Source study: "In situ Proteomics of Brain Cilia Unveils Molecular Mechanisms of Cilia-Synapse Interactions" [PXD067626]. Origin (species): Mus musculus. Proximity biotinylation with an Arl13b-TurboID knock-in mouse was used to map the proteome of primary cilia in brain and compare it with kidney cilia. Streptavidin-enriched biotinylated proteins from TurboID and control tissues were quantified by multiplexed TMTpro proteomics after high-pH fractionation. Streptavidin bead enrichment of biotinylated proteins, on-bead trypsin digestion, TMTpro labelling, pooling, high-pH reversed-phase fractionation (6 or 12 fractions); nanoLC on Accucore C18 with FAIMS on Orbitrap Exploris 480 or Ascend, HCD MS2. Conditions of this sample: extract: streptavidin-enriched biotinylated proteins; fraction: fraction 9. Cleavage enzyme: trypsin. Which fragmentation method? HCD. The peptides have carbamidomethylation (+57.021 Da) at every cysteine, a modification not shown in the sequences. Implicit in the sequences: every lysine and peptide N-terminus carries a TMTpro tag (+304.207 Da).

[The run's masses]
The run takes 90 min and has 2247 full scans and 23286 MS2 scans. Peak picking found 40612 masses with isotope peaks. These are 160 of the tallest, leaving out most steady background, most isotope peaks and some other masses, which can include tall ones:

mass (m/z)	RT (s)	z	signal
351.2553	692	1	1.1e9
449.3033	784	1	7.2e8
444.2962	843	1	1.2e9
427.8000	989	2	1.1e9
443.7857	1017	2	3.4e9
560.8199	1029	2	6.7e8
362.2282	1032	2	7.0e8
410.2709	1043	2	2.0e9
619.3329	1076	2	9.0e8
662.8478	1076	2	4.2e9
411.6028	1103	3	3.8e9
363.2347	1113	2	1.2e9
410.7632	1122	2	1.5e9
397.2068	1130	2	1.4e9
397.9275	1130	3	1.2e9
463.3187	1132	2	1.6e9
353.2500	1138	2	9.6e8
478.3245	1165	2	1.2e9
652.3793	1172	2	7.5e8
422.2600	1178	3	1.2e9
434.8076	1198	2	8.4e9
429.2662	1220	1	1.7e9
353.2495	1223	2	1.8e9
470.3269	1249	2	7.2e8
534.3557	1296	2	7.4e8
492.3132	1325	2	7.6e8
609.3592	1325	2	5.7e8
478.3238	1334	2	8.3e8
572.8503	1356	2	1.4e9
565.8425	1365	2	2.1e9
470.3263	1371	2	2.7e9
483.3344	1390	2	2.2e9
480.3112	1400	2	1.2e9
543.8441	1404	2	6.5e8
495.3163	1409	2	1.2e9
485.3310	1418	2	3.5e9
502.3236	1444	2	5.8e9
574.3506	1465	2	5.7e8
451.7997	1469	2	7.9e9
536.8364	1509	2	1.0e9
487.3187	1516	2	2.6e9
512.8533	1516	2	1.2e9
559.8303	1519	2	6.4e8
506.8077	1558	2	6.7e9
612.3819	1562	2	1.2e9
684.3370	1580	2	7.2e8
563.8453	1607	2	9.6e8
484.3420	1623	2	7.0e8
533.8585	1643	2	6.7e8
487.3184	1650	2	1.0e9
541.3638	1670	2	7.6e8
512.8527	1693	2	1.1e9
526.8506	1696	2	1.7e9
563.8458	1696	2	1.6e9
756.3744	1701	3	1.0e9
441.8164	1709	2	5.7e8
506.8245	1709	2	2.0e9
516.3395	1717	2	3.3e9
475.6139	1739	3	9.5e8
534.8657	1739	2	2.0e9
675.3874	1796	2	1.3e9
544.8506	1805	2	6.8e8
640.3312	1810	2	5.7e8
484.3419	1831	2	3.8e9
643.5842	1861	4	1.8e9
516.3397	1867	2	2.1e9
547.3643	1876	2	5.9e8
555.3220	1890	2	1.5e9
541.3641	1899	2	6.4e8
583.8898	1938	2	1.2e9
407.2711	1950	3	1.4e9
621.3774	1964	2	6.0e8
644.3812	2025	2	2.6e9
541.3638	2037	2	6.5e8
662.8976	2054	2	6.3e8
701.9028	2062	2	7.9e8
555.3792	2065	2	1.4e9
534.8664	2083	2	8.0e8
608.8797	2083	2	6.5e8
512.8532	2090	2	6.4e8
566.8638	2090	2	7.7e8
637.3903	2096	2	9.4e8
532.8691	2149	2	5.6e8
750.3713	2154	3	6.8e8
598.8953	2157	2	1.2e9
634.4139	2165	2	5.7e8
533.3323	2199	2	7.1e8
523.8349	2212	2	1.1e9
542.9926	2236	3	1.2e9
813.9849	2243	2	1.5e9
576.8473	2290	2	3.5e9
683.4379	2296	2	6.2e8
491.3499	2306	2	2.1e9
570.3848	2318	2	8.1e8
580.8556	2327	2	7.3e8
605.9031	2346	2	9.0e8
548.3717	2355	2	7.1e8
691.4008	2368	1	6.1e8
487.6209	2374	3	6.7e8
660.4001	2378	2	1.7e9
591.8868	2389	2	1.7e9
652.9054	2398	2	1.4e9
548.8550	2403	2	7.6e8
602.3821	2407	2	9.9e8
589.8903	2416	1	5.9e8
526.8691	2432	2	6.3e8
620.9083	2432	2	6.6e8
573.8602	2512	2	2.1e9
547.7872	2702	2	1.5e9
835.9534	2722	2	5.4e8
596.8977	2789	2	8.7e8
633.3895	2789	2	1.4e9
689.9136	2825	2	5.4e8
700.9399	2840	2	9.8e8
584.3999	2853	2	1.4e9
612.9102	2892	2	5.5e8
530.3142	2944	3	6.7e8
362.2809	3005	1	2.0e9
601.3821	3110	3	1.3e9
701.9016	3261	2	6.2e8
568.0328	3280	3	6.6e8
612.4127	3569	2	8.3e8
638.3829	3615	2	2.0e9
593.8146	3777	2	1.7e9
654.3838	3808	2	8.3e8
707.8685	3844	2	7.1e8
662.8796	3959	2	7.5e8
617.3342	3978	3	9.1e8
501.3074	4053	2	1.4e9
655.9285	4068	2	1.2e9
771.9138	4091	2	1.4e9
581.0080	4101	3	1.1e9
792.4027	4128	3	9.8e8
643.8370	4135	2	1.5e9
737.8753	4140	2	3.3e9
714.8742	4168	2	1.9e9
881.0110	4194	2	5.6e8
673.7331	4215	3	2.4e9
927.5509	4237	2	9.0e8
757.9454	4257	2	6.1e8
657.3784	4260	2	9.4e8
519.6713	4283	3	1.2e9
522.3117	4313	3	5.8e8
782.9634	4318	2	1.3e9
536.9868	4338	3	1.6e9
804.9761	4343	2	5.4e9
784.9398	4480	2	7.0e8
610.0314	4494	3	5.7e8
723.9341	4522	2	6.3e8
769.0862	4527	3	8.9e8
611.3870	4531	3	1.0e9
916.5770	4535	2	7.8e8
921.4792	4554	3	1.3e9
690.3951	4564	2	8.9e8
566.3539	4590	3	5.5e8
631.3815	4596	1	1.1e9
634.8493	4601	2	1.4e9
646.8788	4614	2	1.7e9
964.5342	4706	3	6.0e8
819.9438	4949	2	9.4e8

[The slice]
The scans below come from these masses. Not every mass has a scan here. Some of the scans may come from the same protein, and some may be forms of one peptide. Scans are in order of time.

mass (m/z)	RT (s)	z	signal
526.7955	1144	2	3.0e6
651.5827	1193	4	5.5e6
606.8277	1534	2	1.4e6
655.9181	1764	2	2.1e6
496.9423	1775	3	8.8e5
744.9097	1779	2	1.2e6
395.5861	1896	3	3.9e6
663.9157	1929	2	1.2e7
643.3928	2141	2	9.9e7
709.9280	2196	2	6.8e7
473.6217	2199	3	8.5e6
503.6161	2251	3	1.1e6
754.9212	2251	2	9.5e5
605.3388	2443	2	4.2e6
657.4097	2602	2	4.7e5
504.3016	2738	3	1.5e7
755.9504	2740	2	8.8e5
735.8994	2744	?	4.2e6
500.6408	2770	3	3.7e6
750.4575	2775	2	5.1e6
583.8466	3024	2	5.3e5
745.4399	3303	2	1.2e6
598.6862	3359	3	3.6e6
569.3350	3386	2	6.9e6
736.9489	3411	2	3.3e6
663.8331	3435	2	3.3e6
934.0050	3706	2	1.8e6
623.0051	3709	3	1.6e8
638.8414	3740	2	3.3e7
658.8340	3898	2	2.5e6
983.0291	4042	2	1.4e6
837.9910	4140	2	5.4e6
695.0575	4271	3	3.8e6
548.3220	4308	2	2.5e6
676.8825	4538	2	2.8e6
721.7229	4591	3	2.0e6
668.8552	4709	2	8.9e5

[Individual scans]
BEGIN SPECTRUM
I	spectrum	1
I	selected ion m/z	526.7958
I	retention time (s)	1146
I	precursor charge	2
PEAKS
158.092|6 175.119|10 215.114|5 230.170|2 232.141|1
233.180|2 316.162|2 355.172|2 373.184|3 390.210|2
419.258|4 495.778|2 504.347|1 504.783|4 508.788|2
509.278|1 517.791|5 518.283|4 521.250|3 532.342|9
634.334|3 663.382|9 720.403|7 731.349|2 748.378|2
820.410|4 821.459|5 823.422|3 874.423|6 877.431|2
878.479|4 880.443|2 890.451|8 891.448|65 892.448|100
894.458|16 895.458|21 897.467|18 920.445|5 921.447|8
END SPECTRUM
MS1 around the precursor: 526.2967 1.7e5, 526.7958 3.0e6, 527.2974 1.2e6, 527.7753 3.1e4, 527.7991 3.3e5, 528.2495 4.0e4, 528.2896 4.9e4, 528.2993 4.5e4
Sequences that fit:
  NLMGTGR (0.99)
Protein: Dedicator of cytokinesis protein 3 (Dock3, Q8CIQ7)
Fragment annotation: y1-NH3 158.092, y1 175.119, y2-NH3 215.114, y2 232.141, y3-NH3 316.162, y4-NH3 373.184, y4 390.210, b1 419.258, a2 504.347, parent-H2O(2+) 517.791, parent-NH3(2+) 518.283, y5 521.250, b2 532.342, y6 634.334, b3 663.382, b4 720.403, b5 821.459, b6 878.479

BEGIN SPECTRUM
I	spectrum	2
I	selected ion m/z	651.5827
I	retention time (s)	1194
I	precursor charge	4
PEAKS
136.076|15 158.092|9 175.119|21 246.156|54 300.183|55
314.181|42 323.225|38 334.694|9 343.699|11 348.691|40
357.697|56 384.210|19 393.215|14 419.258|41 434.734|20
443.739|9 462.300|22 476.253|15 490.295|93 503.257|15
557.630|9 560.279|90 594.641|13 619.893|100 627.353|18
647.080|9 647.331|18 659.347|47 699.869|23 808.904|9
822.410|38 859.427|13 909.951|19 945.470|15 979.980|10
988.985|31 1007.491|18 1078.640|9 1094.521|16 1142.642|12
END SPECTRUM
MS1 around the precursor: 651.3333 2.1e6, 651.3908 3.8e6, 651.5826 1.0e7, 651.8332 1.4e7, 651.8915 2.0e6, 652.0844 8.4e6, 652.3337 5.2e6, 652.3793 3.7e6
Sequences that fit: no peptide assigned

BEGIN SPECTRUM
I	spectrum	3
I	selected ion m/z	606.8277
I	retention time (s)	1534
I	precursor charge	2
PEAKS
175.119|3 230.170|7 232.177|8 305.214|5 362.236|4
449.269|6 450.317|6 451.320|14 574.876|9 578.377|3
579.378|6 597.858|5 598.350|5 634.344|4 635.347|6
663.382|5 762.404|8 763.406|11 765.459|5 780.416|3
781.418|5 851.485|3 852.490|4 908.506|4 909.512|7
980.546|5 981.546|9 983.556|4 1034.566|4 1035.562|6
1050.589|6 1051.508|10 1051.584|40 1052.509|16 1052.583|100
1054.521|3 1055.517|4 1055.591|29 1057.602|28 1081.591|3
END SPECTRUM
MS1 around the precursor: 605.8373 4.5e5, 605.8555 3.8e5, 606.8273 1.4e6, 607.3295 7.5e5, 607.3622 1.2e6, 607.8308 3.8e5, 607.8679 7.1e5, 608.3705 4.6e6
Sequences that fit:
  CVVFNNR (0.45)
Protein: Phospholipase ABHD3 (Abhd3, Q91ZH7), if the peptide is right
Fragment annotation: y1 175.119, tag ion 305.214, b3 663.382

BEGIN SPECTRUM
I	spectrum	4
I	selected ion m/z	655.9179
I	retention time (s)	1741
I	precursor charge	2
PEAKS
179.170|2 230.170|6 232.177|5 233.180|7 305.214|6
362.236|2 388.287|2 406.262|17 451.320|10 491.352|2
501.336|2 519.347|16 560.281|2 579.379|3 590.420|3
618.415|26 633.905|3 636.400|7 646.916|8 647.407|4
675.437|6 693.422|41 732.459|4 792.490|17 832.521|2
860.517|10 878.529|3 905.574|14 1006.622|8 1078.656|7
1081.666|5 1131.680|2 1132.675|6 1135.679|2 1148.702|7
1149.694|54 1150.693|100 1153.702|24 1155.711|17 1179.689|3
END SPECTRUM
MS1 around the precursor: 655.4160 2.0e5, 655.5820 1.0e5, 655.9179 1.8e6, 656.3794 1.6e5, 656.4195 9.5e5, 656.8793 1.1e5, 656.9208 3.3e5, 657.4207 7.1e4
Sequences that fit:
  TLVGGQK (0.99)
Protein: Insulin-degrading enzyme (Ide, Q9JHR7)
Fragment annotation: tag ion 305.214, b1 406.262, y1 451.320, a2 491.352, b2-H2O 501.336, b2 519.347, y2 579.379, a3 590.420, b3 618.415, y3 636.400, parent-H2O(2+) 646.916, parent-NH3(2+) 647.407, b4 675.437, y4 693.422, b5 732.459, y5 792.490, a6 832.521, b6 860.517, y6 905.574

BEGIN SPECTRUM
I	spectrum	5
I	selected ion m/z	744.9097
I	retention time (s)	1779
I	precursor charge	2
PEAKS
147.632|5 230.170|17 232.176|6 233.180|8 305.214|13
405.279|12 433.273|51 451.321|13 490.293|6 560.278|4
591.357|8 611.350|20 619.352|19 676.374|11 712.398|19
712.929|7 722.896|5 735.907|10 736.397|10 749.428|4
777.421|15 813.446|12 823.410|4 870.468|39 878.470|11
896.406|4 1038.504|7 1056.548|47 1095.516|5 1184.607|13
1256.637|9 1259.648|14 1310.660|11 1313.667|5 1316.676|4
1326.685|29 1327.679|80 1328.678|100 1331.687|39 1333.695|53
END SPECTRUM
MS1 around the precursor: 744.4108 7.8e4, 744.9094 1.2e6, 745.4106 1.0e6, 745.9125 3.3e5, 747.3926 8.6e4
Sequences that fit:
  QWGTTCK (0.99)
Protein: Bifunctional 3'-phosphoadenosine 5'-phosphosulfate synthase 1 (Papss1, Q60967)
Fragment annotation: tag ion 305.214, a1 405.279, b1 433.273, y1 451.321, a2 591.357, y2 611.350, b2 619.352, b3 676.374, y3 712.398, parent-H2O(2+) 735.907, parent-NH3(2+) 736.397, a4 749.428, b4 777.421, y4 813.446, y5 870.468, b5 878.470, b6 1038.504, y6 1056.548

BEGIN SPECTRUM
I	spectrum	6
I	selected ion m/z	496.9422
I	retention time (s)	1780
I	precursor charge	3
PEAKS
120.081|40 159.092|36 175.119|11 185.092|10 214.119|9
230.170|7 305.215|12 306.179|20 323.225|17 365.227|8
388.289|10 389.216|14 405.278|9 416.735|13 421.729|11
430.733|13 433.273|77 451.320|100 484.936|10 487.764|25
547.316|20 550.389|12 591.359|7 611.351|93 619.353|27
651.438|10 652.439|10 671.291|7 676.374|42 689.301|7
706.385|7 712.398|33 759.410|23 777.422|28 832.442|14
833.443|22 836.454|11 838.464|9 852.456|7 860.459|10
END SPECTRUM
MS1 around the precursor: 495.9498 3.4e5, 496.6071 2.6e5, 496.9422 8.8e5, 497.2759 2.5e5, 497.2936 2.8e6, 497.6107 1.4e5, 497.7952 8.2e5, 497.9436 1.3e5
Same neutral mass as scan 5, at another charge and at about the same time. The peaks in common include scan 5's b1, b2, b3, b4, y1, y2 and y3.
Sequences that fit:
  QWGTTCK (0.99)
Protein: Bifunctional 3'-phosphoadenosine 5'-phosphosulfate synthase 1 (Papss1, Q60967)
Fragment annotation: imm(W) 159.092, tag ion 305.215, y2(2+) 306.179, a1 405.278, b1 433.273, y1 451.320, a2 591.359, y2 611.351, b2 619.353, b3 676.374, y3 712.398, b4-H2O 759.410, b4 777.422, y5-H2O 852.456, b5-H2O 860.459

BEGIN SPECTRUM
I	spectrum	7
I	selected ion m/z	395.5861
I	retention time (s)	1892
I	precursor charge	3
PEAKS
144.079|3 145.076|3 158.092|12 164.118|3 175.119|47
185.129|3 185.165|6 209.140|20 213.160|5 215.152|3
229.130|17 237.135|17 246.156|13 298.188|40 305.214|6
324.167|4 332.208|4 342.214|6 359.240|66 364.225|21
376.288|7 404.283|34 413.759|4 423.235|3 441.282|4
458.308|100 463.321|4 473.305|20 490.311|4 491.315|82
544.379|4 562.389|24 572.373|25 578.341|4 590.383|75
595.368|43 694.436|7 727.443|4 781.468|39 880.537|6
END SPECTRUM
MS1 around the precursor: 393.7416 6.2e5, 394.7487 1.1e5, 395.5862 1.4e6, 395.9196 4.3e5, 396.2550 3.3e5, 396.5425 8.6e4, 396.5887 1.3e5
Sequences that fit:
  VSVHVLAR (0.99)
Protein: Insulin-degrading enzyme (Ide, Q9JHR7)
Fragment annotation: y1-NH3 158.092, y1 175.119, int. LA 185.129, int. VL-CO 185.165, int. VH-CO 209.140, int. VL 213.160, y2-NH3 229.130, int. VH 237.135, y2 246.156, y5(2+) 298.188, tag ion 305.214, int. SVH 324.167, y3-NH3 342.214, y3 359.240, b4(2+) 364.225, a1 376.288, b1 404.283, b5(2+) 413.759, int. SVHV 423.235, y4-NH3 441.282, y4 458.308, a2 463.321, b2-H2O 473.305, b2 491.315, a3 562.389, b3-H2O 572.373, y5-NH3 578.341, b3 590.383, y5 595.368, y6 694.436, b4 727.443, y7 781.468

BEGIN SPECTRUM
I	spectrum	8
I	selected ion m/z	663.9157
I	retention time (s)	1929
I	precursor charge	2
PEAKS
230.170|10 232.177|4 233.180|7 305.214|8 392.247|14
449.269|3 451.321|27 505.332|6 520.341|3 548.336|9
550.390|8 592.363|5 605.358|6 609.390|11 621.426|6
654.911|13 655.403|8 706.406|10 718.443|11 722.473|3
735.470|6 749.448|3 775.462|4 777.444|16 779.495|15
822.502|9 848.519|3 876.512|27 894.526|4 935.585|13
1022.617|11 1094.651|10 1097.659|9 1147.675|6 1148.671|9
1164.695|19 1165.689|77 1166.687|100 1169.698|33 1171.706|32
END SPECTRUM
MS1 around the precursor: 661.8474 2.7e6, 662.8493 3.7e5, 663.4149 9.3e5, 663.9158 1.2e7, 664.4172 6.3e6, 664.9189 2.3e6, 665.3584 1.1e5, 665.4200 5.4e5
Sequences that fit:
  SGVGLGTK (0.99)
Protein: Proteasome adapter and scaffold protein ECM29 (Ecpas, Q6PDI5)
Fragment annotation: tag ion 305.214, b1 392.247, b2 449.269, y1 451.321, a3 520.341, b3 548.336, y3-NH3 592.363, b4 605.358, y3 609.390, parent-H2O(2+) 654.911, parent-NH3(2+) 655.403, b5 718.443, y4 722.473, b6 775.462, y5 779.495, a7 848.519, b7 876.512, y7 935.585

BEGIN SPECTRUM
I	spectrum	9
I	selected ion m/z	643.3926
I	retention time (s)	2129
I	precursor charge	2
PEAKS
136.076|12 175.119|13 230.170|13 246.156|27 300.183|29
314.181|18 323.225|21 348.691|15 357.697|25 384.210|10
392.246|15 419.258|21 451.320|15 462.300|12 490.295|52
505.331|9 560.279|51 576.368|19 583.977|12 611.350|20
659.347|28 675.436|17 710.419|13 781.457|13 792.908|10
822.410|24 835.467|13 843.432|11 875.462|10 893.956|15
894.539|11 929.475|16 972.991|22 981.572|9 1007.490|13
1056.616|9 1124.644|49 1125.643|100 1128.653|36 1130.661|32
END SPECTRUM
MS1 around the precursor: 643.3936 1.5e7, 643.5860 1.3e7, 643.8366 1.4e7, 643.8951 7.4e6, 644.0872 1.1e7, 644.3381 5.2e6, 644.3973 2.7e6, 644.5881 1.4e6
Sequences that fit: unknown

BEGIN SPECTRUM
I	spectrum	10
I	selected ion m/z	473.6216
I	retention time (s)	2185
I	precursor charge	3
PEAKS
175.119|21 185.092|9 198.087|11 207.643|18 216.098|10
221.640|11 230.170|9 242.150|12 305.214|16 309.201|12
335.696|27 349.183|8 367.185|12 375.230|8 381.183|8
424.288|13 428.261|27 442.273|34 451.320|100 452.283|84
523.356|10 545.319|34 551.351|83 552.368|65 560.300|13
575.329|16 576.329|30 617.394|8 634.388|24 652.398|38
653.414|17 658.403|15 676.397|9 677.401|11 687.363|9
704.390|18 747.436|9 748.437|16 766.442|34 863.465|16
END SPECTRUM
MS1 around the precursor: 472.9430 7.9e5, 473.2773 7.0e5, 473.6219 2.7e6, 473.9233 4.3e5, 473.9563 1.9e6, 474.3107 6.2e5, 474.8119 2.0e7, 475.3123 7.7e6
Sequences that fit:
  FVTNTTK (0.98)
Protein: Haloacid dehalogenase-like hydrolase domain-containing protein 2 (Hdhd2, Q3UGR5)
Fragment annotation: int. TN-H2O 198.087, int. TN 216.098, tag ion 305.214, y4-H2O(2+) 375.230, a1 424.288, y1 451.320, b1 452.283, a2 523.356, b2 551.351, y2 552.368, b3-H2O 634.388, b3 652.398, y3 653.414, b4-H2O 748.437, b4 766.442

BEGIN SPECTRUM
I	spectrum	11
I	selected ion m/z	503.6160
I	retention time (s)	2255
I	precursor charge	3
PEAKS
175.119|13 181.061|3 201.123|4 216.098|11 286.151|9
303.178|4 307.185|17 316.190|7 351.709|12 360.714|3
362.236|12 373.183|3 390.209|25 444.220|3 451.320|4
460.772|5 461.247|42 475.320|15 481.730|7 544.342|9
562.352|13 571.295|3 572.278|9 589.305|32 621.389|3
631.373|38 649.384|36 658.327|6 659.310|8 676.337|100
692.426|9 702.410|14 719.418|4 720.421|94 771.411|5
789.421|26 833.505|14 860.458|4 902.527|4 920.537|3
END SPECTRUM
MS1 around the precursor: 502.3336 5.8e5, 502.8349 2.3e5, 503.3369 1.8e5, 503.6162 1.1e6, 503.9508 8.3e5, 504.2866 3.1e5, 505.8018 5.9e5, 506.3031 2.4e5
Sequences that fit:
  GLSSALSQASQR (0.99)
Protein: Probable leucine--tRNA ligase, mitochondrial (Lars2, Q8VDC0)
Fragment annotation: y1 175.119, int. LS 201.123, int. SQ 216.098, y2-NH3 286.151, y2 303.178, b1 362.236, y3-NH3 373.183, y3 390.209, y4-NH3 444.220, y4 461.247, b2 475.320, b3-H2O 544.342, b3 562.352, y5-H2O 571.295, y5-NH3 572.278, y5 589.305, a4 621.389, b4-H2O 631.373, b4 649.384, y6-H2O 658.327, y6-NH3 659.310, y6 676.337, a5 692.426, b5-H2O 702.410, b5 720.421, y7-H2O 771.411, y7 789.421, b6 833.505, y8 860.458, b7-H2O 902.527, b7 920.537

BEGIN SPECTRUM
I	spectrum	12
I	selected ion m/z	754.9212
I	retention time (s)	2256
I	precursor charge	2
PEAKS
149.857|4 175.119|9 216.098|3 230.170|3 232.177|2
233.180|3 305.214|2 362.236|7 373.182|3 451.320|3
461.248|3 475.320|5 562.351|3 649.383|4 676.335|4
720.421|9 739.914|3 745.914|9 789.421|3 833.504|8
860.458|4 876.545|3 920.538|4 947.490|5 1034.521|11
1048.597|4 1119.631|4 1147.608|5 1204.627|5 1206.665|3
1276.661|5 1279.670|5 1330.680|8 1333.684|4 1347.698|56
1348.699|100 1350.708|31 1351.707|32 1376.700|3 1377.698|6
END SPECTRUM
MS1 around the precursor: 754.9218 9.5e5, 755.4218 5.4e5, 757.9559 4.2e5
Same neutral mass as scan 11, at another charge and at about the same time. The peaks in common include that scan's b5, b6, b7, y1, y4, y6, y7 and y8.
Sequences that fit:
  GLSSALSQASQR (0.99)
Protein: Probable leucine--tRNA ligase, mitochondrial (Lars2, Q8VDC0)
Fragment annotation: y1 175.119, tag ion 305.214, b1 362.236, y3-NH3 373.182, y4 461.248, b2 475.320, b3 562.351, b4 649.383, y6 676.335, b5 720.421, parent-H2O(2+) 745.914, y7 789.421, b6 833.504, y8 860.458, b7 920.538, y9 947.490, y10 1034.521, b8 1048.597, b9 1119.631, y11 1147.608, b10 1206.665

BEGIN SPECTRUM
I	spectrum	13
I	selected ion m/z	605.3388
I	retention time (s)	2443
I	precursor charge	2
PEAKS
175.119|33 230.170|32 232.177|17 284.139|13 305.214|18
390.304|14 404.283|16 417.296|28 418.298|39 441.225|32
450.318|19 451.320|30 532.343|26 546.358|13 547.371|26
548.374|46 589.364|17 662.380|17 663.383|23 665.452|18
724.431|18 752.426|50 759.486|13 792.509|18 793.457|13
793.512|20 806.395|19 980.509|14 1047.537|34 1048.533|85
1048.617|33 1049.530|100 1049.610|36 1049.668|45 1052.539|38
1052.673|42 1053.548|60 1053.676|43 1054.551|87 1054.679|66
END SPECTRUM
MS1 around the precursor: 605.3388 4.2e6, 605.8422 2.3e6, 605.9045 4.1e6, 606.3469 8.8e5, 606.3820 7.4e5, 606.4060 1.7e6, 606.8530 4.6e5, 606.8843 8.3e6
Sequences that fit:
  VQGYPWR (0.90)
Protein: Nuclear receptor coactivator 7 (Ncoa7, Q6DFV7)
Fragment annotation: y1 175.119, tag ion 305.214, b1 404.283, y3-NH3 441.225, b2 532.343, b3 589.364, a4 724.431, b4 752.426, y6 806.395

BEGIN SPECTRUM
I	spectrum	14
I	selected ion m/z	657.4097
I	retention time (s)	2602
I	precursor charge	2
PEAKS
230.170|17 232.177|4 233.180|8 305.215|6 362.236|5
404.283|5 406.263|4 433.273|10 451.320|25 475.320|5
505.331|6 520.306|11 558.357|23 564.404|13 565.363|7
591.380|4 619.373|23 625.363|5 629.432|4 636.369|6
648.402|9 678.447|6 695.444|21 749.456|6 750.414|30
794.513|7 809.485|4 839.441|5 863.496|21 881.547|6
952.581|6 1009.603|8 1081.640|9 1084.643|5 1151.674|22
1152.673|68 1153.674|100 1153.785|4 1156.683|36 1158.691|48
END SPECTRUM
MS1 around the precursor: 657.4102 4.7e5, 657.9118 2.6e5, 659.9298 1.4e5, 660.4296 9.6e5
Sequences that fit:
  GASVMLK (0.99)
Protein: DmX-like protein 1 (Dmxl1, Q6PNC0)
Fragment annotation: tag ion 305.215, b1 362.236, b2 433.273, y1 451.320, b3 520.306, y2 564.404, a4 591.380, b4 619.373, parent-H2O(2+) 648.402, y3 695.444, b5 750.414, y4 794.513, b6 863.496, y5 881.547, y6 952.581

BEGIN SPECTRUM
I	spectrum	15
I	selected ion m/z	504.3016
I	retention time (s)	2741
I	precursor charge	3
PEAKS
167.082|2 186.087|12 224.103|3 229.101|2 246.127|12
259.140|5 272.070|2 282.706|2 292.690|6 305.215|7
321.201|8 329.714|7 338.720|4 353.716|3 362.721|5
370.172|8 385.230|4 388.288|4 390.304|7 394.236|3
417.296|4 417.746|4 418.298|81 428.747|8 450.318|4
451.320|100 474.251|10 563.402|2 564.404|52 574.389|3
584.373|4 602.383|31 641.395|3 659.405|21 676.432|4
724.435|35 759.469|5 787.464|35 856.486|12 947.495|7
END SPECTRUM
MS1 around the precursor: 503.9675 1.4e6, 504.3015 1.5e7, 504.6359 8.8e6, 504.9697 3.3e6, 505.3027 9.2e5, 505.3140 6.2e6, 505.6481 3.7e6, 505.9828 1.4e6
Sequences that fit:
  LPSGQCLK (0.99)
Protein: Probable leucine--tRNA ligase, mitochondrial (Lars2, Q8VDC0)
Fragment annotation: int. GQ 186.087, y2(2+) 282.706, tag ion 305.215, y3(2+) 362.721, int. PSGQ 370.172, a1 390.304, b1 418.298, y1 451.320, y2 564.404, a3 574.389, b3-H2O 584.373, b3 602.383, b4-H2O 641.395, b4 659.405, y3 724.435, a5 759.469, b5 787.464, b6 947.495

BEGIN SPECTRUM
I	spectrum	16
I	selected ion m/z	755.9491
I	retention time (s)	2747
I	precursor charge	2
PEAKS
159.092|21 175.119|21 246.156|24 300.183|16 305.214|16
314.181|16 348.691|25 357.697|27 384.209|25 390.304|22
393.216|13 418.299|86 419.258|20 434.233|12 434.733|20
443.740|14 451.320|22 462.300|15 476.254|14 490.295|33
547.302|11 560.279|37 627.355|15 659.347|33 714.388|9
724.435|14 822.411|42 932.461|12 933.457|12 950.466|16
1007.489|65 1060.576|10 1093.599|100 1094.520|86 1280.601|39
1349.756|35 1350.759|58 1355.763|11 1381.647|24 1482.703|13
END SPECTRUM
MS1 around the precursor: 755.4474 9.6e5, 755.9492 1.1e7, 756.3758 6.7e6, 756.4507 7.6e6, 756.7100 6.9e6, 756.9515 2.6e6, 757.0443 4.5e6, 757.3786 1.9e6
Same neutral mass as scan 15, in a different charge state and at about the same time. Recurring here: that scan's b1, y1 and y3.
Sequences that fit:
  LPSGQCLK (0.75)
Protein: Probable leucine--tRNA ligase, mitochondrial (Lars2, Q8VDC0), if the peptide is right
Fragment annotation: tag ion 305.214, a1 390.304, b1 418.299, y1 451.320, y7(2+) 547.302, y3 724.435, b7 1060.576, y7 1093.599
Apparently also in the isolation window: NAHSATTWSGQYVGGAEAR, 3+, precursor 756.38. Ions: y1 175.119, y2 246.156, b2 490.295, y6 560.279, b3 627.355, y7 659.347, b4 714.388, y8 822.411, y9 950.466, y10 1007.489, y11 1094.520, y12 1280.601, y13 1381.647, y14 1482.703

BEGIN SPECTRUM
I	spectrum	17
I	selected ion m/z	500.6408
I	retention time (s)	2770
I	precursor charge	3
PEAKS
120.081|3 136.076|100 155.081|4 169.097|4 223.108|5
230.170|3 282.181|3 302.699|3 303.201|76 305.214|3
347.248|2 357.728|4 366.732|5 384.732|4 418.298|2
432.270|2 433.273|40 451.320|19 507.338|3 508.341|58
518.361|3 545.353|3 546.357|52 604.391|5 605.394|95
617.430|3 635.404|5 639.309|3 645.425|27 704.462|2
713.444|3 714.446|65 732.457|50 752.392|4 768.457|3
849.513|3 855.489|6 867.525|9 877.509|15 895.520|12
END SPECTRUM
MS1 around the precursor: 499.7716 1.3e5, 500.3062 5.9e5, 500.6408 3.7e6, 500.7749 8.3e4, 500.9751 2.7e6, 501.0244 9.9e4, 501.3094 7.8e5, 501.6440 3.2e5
Sequences that fit:
  QLVSYPGK (0.99)
Protein: Nuclear cap-binding protein subunit 1 (Ncbp1, Q3UYV9)
Fragment annotation: imm(Y) 136.076, int. PG 155.081, y3(2+) 303.201, tag ion 305.214, y4(2+) 384.732, b1 433.273, y1 451.320, y2 508.341, a2 518.361, b2 546.357, y3 605.394, a3 617.430, b3 645.425, a4 704.462, b4-H2O 714.446, b4 732.457, y4 768.457, y5 855.489, a5 867.525, b5-H2O 877.509, b5 895.520

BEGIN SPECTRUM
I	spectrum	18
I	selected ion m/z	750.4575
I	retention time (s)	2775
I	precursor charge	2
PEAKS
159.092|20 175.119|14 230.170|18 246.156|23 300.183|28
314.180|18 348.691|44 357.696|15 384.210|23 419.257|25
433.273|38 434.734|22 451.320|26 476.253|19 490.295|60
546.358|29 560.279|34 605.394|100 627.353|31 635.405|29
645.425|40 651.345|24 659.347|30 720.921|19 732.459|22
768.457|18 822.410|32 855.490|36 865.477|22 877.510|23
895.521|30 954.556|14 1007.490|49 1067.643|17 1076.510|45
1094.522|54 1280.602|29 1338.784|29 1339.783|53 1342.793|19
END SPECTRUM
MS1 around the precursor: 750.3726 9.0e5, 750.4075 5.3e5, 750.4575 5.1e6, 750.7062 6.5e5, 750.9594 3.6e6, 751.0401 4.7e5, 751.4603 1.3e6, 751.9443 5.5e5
The same neutral mass as scan 17, in a different charge state and at about the same time. The peaks in common include that scan's b2, b3, b4, b5, y1, y3, y4 and y5.
Sequences that fit:
  QLVSYPGK (0.99)
Protein: Nuclear cap-binding protein subunit 1 (Ncbp1, Q3UYV9)
Fragment annotation: b1 433.273, y1 451.320, b2 546.358, y3 605.394, b3 645.425, b4 732.459, y4 768.457, y5 855.490, b5-H2O 877.510, b5 895.521, y6 954.556, y7 1067.643

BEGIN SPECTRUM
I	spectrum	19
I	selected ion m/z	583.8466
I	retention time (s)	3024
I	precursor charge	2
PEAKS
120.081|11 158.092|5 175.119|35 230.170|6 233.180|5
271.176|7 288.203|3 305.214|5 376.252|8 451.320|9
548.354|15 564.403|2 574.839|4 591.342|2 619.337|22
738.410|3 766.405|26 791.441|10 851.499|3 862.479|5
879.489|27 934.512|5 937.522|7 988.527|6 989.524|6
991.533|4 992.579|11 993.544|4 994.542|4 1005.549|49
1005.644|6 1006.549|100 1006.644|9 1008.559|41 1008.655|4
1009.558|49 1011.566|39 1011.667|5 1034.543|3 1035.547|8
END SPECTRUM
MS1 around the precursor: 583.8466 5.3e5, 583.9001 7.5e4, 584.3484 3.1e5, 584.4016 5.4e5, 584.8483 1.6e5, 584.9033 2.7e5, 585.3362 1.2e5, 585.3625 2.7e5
Sequences that fit:
  AGGEFLLR (0.99)
Protein: N-acylglucosamine 2-epimerase (Renbp, P82343)
Fragment annotation: imm(F) 120.081, y1-NH3 158.092, y1 175.119, y2-NH3 271.176, y2 288.203, tag ion 305.214, b1 376.252, y4 548.354, parent-H2O(2+) 574.839, a4 591.342, b4 619.337, a5 738.410, b5 766.405, y7 791.441, a6 851.499, b6 879.489, b7 992.579

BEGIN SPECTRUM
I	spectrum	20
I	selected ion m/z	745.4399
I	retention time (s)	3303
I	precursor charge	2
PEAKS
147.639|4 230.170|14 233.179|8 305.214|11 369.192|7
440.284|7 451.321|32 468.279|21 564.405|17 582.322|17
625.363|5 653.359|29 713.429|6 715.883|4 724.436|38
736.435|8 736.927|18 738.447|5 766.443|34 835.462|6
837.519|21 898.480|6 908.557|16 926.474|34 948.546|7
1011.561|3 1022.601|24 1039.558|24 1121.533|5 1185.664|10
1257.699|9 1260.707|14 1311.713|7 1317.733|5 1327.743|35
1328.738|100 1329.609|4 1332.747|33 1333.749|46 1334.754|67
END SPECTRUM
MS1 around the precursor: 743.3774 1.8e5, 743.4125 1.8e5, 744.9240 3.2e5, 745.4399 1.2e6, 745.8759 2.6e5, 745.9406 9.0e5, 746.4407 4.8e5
Sequences that fit:
  YNALCIK (0.99)
Protein: Sushi domain containing 5 (Susd5, G3UW60)
Fragment annotation: tag ion 305.214, a1 440.284, y1 451.321, b1 468.279, y2 564.405, b2 582.322, a3 625.363, b3 653.359, y3 724.436, parent-H2O(2+) 736.435, parent-NH3(2+) 736.927, a4 738.447, b4 766.443, y4 837.519, a5 898.480, y5 908.557, b5 926.474, a6 1011.561, y6 1022.601, b6 1039.558

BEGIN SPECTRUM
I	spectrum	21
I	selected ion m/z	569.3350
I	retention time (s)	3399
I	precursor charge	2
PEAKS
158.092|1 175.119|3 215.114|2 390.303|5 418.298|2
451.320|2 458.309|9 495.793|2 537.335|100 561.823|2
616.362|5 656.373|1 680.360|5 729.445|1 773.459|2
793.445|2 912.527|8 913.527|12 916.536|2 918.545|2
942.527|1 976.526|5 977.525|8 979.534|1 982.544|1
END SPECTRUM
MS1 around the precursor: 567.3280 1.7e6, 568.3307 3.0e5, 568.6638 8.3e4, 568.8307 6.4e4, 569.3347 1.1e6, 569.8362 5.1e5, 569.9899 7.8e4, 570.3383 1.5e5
Sequences that fit:
  IM(+15.99)DILGR (0.98)
Protein: Dedicator of cytokinesis protein 3 (Dock3, Q8CIQ7)
Fragment annotation: y1-NH3 158.092, y1 175.119, y2-NH3 215.114, a1 390.303, b1 418.298, y4 458.309, a2 537.335, b3-CH4SO 616.362, y6-CH4SO 656.373, b3 680.360, b4-CH4SO 729.445, b4 793.445

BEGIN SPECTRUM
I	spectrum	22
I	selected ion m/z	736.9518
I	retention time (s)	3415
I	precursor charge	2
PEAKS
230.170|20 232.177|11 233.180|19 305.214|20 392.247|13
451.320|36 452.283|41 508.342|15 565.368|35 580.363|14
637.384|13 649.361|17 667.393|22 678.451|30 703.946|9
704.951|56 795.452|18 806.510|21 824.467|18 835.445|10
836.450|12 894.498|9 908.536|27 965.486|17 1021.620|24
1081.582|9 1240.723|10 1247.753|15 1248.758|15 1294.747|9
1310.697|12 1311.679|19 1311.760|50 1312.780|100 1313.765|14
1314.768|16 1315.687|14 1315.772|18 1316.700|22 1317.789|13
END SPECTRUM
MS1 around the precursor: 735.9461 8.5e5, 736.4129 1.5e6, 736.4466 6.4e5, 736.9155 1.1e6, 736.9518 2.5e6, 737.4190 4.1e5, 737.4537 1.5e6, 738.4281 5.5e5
Sequences that fit:
  FIIQSEK (0.99)
Protein: Insulin-degrading enzyme (Ide, Q9JHR7)
Fragment annotation: tag ion 305.214, y1 451.320, b1 452.283, b2 565.368, y2 580.363, y3 667.393, b3 678.451, y4 795.452, b4 806.510, y5 908.536, y6 1021.620

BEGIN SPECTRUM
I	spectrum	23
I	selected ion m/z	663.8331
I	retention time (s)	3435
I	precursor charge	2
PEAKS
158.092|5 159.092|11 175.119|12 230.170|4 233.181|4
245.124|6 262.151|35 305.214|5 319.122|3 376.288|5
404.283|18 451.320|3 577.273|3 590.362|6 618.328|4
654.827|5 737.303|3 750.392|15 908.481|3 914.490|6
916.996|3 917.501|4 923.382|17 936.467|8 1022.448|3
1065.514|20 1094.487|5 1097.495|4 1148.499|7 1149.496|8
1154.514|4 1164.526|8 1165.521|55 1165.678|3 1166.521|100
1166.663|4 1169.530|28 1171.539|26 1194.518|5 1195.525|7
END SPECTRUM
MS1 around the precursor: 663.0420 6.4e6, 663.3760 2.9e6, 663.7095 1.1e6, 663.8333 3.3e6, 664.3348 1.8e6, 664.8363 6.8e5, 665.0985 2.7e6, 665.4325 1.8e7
Sequences that fit:
  VWCWESR (0.99)
Protein: Phospholipase ABHD3 (Abhd3, Q91ZH7)
Fragment annotation: y1-NH3 158.092, imm(W) 159.092, y1 175.119, y2-NH3 245.124, y2 262.151, tag ion 305.214, a1 376.288, b1 404.283, y4 577.273, b2 590.362, parent-H2O(2+) 654.827, y5 737.303, b3 750.392, a4 908.481, y6 923.382, b4 936.467, b5 1065.514

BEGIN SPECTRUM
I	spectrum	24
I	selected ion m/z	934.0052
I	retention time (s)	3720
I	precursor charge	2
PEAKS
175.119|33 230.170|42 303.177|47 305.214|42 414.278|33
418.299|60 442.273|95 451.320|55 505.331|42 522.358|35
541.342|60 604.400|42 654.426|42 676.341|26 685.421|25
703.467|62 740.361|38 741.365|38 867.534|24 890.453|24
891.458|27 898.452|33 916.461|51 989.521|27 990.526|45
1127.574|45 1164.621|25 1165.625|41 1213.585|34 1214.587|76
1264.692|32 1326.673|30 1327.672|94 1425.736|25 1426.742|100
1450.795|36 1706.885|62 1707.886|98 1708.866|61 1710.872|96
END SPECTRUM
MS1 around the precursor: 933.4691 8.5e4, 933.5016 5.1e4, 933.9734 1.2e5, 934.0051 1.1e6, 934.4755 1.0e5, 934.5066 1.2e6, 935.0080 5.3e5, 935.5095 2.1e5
Sequences that fit:
  HVISYSLSPFEQR (0.99)
Protein: Cytochrome b-c1 complex subunit 8 (Uqcrq, Q9CQ69)
Fragment annotation: y1 175.119, y2 303.177, tag ion 305.214, a1 414.278, b1 442.273, b2 541.342, b3 654.426, y5 676.341, y10 1213.585, y11 1326.673, y12 1425.736

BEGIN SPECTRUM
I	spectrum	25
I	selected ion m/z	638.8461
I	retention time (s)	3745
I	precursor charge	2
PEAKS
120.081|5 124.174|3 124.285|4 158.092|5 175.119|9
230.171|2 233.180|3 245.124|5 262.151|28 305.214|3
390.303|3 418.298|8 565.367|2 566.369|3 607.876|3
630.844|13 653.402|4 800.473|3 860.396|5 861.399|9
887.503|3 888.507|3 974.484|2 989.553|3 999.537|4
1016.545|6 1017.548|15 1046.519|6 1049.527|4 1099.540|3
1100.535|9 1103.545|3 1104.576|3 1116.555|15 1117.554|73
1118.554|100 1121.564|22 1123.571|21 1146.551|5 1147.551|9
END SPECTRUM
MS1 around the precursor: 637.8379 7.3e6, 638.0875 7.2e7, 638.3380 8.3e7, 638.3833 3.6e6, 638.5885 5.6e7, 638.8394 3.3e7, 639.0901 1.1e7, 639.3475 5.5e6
Sequences that fit:
  LFSFSESR (0.98)
Protein: Dedicator of cytokinesis protein 3 (Dock3, Q8CIQ7)
Fragment annotation: imm(F) 120.081, y1-NH3 158.092, y1 175.119, y2-NH3 245.124, y2 262.151, tag ion 305.214, a1 390.303, b1 418.298, b2 565.367

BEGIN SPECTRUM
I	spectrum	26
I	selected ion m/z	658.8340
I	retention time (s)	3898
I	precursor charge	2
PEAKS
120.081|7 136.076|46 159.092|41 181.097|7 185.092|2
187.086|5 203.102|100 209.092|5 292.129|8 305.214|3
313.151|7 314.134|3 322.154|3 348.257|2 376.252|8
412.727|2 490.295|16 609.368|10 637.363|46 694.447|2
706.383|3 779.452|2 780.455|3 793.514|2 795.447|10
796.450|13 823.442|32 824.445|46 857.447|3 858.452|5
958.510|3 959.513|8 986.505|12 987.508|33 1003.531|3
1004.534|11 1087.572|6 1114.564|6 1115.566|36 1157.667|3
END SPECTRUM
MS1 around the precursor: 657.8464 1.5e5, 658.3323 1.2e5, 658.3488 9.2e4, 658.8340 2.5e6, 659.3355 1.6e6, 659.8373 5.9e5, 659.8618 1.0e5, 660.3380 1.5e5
Sequences that fit:
  ANFWYQPS (0.99)
Protein: Histone-arginine methyltransferase CARM1 (Carm1, Q9WVG6)
Fragment annotation: imm(F) 120.081, imm(Y) 136.076, imm(W) 159.092, y2-H2O 185.092, y2 203.102, int. YQ 292.129, tag ion 305.214, y3-H2O 313.151, y3-NH3 314.134, a1 348.257, b1 376.252, b2 490.295, a3 609.368, b3 637.363, a4 795.447, b4 823.442, a5 958.510, b5 986.505, b6 1114.564

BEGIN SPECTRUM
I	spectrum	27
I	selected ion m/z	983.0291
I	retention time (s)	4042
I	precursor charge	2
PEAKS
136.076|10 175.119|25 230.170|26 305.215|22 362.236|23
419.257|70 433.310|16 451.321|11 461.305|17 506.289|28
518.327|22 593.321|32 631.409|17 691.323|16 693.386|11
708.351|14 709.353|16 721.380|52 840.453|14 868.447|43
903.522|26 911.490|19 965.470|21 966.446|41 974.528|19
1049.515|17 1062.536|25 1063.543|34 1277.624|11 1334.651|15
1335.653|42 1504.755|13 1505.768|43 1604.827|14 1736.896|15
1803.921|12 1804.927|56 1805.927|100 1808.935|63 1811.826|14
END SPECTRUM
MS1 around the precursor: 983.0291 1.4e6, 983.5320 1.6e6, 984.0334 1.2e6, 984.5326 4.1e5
Sequences that fit:
  GVGLGSGAPGSLPCYLR (0.99)
Protein: Progestin and adipoQ receptor family member 4 (Paqr4, Q9JJE4)
Fragment annotation: imm(Y) 136.076, y1 175.119, tag ion 305.215, b1 362.236, a2 433.310, b2 461.305, b3 518.327, b4 631.409, y5-NH3 691.323, y5 708.351, b8 903.522, parent-NH3(2+) 974.528, y9 1062.536, y12 1277.624, y13 1334.651, y15 1504.755

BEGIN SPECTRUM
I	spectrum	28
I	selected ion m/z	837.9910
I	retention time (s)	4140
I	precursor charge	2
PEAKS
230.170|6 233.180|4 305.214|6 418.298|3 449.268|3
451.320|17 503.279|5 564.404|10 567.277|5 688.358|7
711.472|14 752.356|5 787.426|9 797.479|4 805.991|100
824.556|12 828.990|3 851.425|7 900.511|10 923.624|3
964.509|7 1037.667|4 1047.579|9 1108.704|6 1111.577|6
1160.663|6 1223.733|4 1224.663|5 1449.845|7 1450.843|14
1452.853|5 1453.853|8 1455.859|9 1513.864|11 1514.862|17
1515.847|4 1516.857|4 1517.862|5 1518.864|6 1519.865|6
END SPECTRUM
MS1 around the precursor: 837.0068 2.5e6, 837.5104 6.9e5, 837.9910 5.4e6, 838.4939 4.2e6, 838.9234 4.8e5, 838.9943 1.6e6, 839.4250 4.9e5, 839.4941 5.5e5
Sequences that fit:
  M(+15.99)DANVLFLK (0.99)
Protein: Sulfotransferase 4A1 (Sult4a1, P63046)
Fragment annotation: tag ion 305.214, y1 451.320, b2-CH4SO 503.279, y2 564.404, b2 567.277, b4-CH4SO 688.358, y3 711.472, b4 752.356, b5-CH4SO 787.426, parent-CH4SO(2+) 805.991, y4 824.556, parent-H2O(2+) 828.990, b5 851.425, b6-CH4SO 900.511, y5 923.624, b6 964.509, y6 1037.667, b7-CH4SO 1047.579, y7 1108.704, b7 1111.577, b8-CH4SO 1160.663, y8 1223.733, b8 1224.663

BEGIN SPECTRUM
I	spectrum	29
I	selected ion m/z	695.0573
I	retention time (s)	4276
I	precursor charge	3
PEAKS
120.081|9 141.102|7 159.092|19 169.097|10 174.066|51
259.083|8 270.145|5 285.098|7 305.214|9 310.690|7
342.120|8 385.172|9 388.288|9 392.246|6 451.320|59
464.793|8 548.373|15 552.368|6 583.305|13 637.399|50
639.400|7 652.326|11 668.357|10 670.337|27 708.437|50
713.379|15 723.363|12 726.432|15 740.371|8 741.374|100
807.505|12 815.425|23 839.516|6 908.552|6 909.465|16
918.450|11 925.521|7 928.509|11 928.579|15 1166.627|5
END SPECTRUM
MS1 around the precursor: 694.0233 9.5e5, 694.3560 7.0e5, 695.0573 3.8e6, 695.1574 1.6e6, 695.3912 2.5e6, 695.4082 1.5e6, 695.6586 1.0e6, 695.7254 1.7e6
Sequences that fit:
  ESFFISTQLSSTK (0.98)
Protein: Dedicator of cytokinesis protein 3 (Dock3, Q8CIQ7)
Fragment annotation: imm(F) 120.081, tag ion 305.214, y1 451.320, y2 552.368, y3 639.400, b3 668.357, y4 726.432, b4 815.425, y5 839.516, b5 928.509

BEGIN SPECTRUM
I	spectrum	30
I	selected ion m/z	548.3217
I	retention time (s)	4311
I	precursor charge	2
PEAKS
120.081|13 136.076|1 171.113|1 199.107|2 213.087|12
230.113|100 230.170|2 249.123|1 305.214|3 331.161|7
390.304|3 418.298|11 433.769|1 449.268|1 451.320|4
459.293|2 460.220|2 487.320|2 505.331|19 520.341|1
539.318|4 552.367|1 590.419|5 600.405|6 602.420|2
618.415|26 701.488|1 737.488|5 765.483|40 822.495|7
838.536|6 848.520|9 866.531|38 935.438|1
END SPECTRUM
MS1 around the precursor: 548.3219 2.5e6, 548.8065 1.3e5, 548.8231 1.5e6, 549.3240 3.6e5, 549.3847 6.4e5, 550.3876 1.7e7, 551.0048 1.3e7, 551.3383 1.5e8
Sequences that fit:
  LSIFTPN (0.98)
Protein: DmX-like protein 1 (Dmxl1, Q6PNC0)
Fragment annotation: imm(F) 120.081, int. TP-CO 171.113, int. TP 199.107, y2-NH3 213.087, y2 230.113, int. FT 249.123, tag ion 305.214, y3 331.161, a1 390.304, b1 418.298, y4-H2O 460.220, b2-H2O 487.320, b2 505.331, parent-H2O(2+) 539.318, a3 590.419, b3-H2O 600.405, b3 618.415, a4 737.488, b4 765.483, a5 838.536, b5-H2O 848.520, b5 866.531

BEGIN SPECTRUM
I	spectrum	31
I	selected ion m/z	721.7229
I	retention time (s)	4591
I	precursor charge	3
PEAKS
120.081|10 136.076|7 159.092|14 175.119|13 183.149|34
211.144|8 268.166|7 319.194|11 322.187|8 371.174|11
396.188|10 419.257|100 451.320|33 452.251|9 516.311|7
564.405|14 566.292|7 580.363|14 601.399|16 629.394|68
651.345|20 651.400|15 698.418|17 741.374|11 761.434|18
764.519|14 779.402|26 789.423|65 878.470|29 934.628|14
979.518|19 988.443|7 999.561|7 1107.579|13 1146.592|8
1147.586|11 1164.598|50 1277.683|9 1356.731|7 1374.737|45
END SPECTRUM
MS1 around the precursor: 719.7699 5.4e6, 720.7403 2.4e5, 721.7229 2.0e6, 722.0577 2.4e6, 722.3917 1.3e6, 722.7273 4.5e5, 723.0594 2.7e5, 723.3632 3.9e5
Sequences that fit:
  NPLCPLGQTVQSELFR (0.99)
Protein: Trafficking protein particle complex subunit 1 (Trappc1, Q5NCF2)
Fragment annotation: imm(F) 120.081, y1 175.119, int. PL-CO 183.149, int. PL 211.144, int. PLG 268.166, y2 322.187, int. PLC 371.174, b1 419.257, b2 516.311, a3 601.399, b3 629.394, y5 651.345, a4 761.434, y6 779.402, b4 789.423, y7 878.470, y8 979.518, b6 999.561, y9 1107.579, y10-H2O 1146.592, y10-H2O 13C 1147.586, y10 1164.598, y11 1277.683, y12-H2O 1356.731, y12 1374.737

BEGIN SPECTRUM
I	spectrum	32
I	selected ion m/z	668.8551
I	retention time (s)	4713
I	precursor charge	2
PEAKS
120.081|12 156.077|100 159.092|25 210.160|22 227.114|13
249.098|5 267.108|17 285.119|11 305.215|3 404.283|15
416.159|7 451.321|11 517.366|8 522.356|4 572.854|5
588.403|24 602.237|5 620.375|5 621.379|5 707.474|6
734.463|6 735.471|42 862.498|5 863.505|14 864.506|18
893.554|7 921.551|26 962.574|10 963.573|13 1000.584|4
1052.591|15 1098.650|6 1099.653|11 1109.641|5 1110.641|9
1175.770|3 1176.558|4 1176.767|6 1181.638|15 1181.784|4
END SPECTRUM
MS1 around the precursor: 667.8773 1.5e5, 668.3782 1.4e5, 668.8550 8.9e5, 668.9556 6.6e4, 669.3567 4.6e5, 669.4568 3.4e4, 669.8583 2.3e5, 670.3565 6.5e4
Sequences that fit:
  VIAFWMEH (0.99)
Protein: N-acylglucosamine 2-epimerase (Renbp, P82343)
Fragment annotation: imm(F) 120.081, y1 156.077, imm(W) 159.092, y2-H2O 267.108, y2 285.119, tag ion 305.215, b1 404.283, y3 416.159, b2 517.366, b3 588.403, y4 602.237, a4 707.474, b4 735.471, a5 893.554, b5 921.551, b6 1052.591, b7 1181.638

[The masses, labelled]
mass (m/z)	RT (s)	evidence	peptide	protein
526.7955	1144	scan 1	NLMGTGR	Dock3
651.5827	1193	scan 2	not assigned	-
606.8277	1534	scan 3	CVVFNNR (only a guess)	Abhd3, if the peptide is right
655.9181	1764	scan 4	TLVGGQK	Ide
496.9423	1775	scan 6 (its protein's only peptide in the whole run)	QWGTTCK	Papss1 (rests on one peptide)
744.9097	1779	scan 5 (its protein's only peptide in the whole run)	QWGTTCK	Papss1 (rests on one peptide)
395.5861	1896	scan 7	VSVHVLAR	Ide
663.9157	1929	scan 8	SGVGLGTK	Ecpas
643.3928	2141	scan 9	not assigned	-
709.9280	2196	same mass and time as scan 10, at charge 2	FVTNTTK	Hdhd2
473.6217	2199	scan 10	FVTNTTK	Hdhd2
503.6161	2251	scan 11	GLSSALSQASQR	Lars2
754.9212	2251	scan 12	GLSSALSQASQR	Lars2
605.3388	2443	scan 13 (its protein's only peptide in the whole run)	VQGYPWR	Ncoa7 (rests on one peptide)
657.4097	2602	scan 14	GASVMLK	Dmxl1
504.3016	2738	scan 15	LPSGQCLK	Lars2
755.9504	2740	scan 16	LPSGQCLK (uncertain)	Lars2, if the peptide is right
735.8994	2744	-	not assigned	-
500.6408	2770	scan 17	QLVSYPGK	Ncbp1
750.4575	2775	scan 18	QLVSYPGK	Ncbp1
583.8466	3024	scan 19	AGGEFLLR	Renbp
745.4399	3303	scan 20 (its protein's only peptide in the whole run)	YNALCIK	Susd5 (rests on one peptide)
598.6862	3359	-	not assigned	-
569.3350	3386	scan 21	IM(+15.99)DILGR	Dock3
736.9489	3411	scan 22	FIIQSEK	Ide
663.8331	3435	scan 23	VWCWESR	Abhd3
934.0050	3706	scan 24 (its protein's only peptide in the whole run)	HVISYSLSPFEQR	Uqcrq (rests on one peptide)
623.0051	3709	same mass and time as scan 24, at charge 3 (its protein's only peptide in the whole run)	HVISYSLSPFEQR	Uqcrq (rests on one peptide)
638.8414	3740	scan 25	LFSFSESR	Dock3
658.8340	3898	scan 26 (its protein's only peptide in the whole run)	ANFWYQPS	Carm1 (rests on one peptide)
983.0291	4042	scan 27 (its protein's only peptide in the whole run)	GVGLGSGAPGSLPCYLR	Paqr4 (rests on one peptide)
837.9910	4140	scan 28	M(+15.99)DANVLFLK	Sult4a1
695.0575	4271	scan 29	ESFFISTQLSSTK	Dock3
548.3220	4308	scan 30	LSIFTPN	Dmxl1
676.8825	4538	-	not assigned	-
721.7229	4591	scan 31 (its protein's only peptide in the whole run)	NPLCPLGQTVQSELFR	Trappc1 (rests on one peptide)
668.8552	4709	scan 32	VIAFWMEH	Renbp

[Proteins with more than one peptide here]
- Scans 1, 21, 25 and 29: 4 peptides of Dedicator of cytokinesis protein 3 (Dock3, Q8CIQ7). These scans cover residues 589-601, 621-627, 844-851 and 1669-1675 of its 2027 residues.
- Scans 4, 7 and 22: 3 peptides of Insulin-degrading enzyme (Ide, Q9JHR7). These scans cover residues 358-364, 848-854 and 954-961 of its 1019 residues.
- Scans 11, 12 and 15: 2 peptides of Probable leucine--tRNA ligase, mitochondrial (Lars2, Q8VDC0). These scans cover residues 605-612 and 757-768 of its 902 residues. Scan 16 may belong here too.
- Scans 14 and 30: 2 peptides of DmX-like protein 1 (Dmxl1, Q6PNC0). These scans cover residues 588-594 and 2721-2727 of its 3013 residues.
- Scans 19 and 32: 2 peptides of N-acylglucosamine 2-epimerase (Renbp, P82343). These scans cover residues 22-29 and 86-93 of its 419 residues.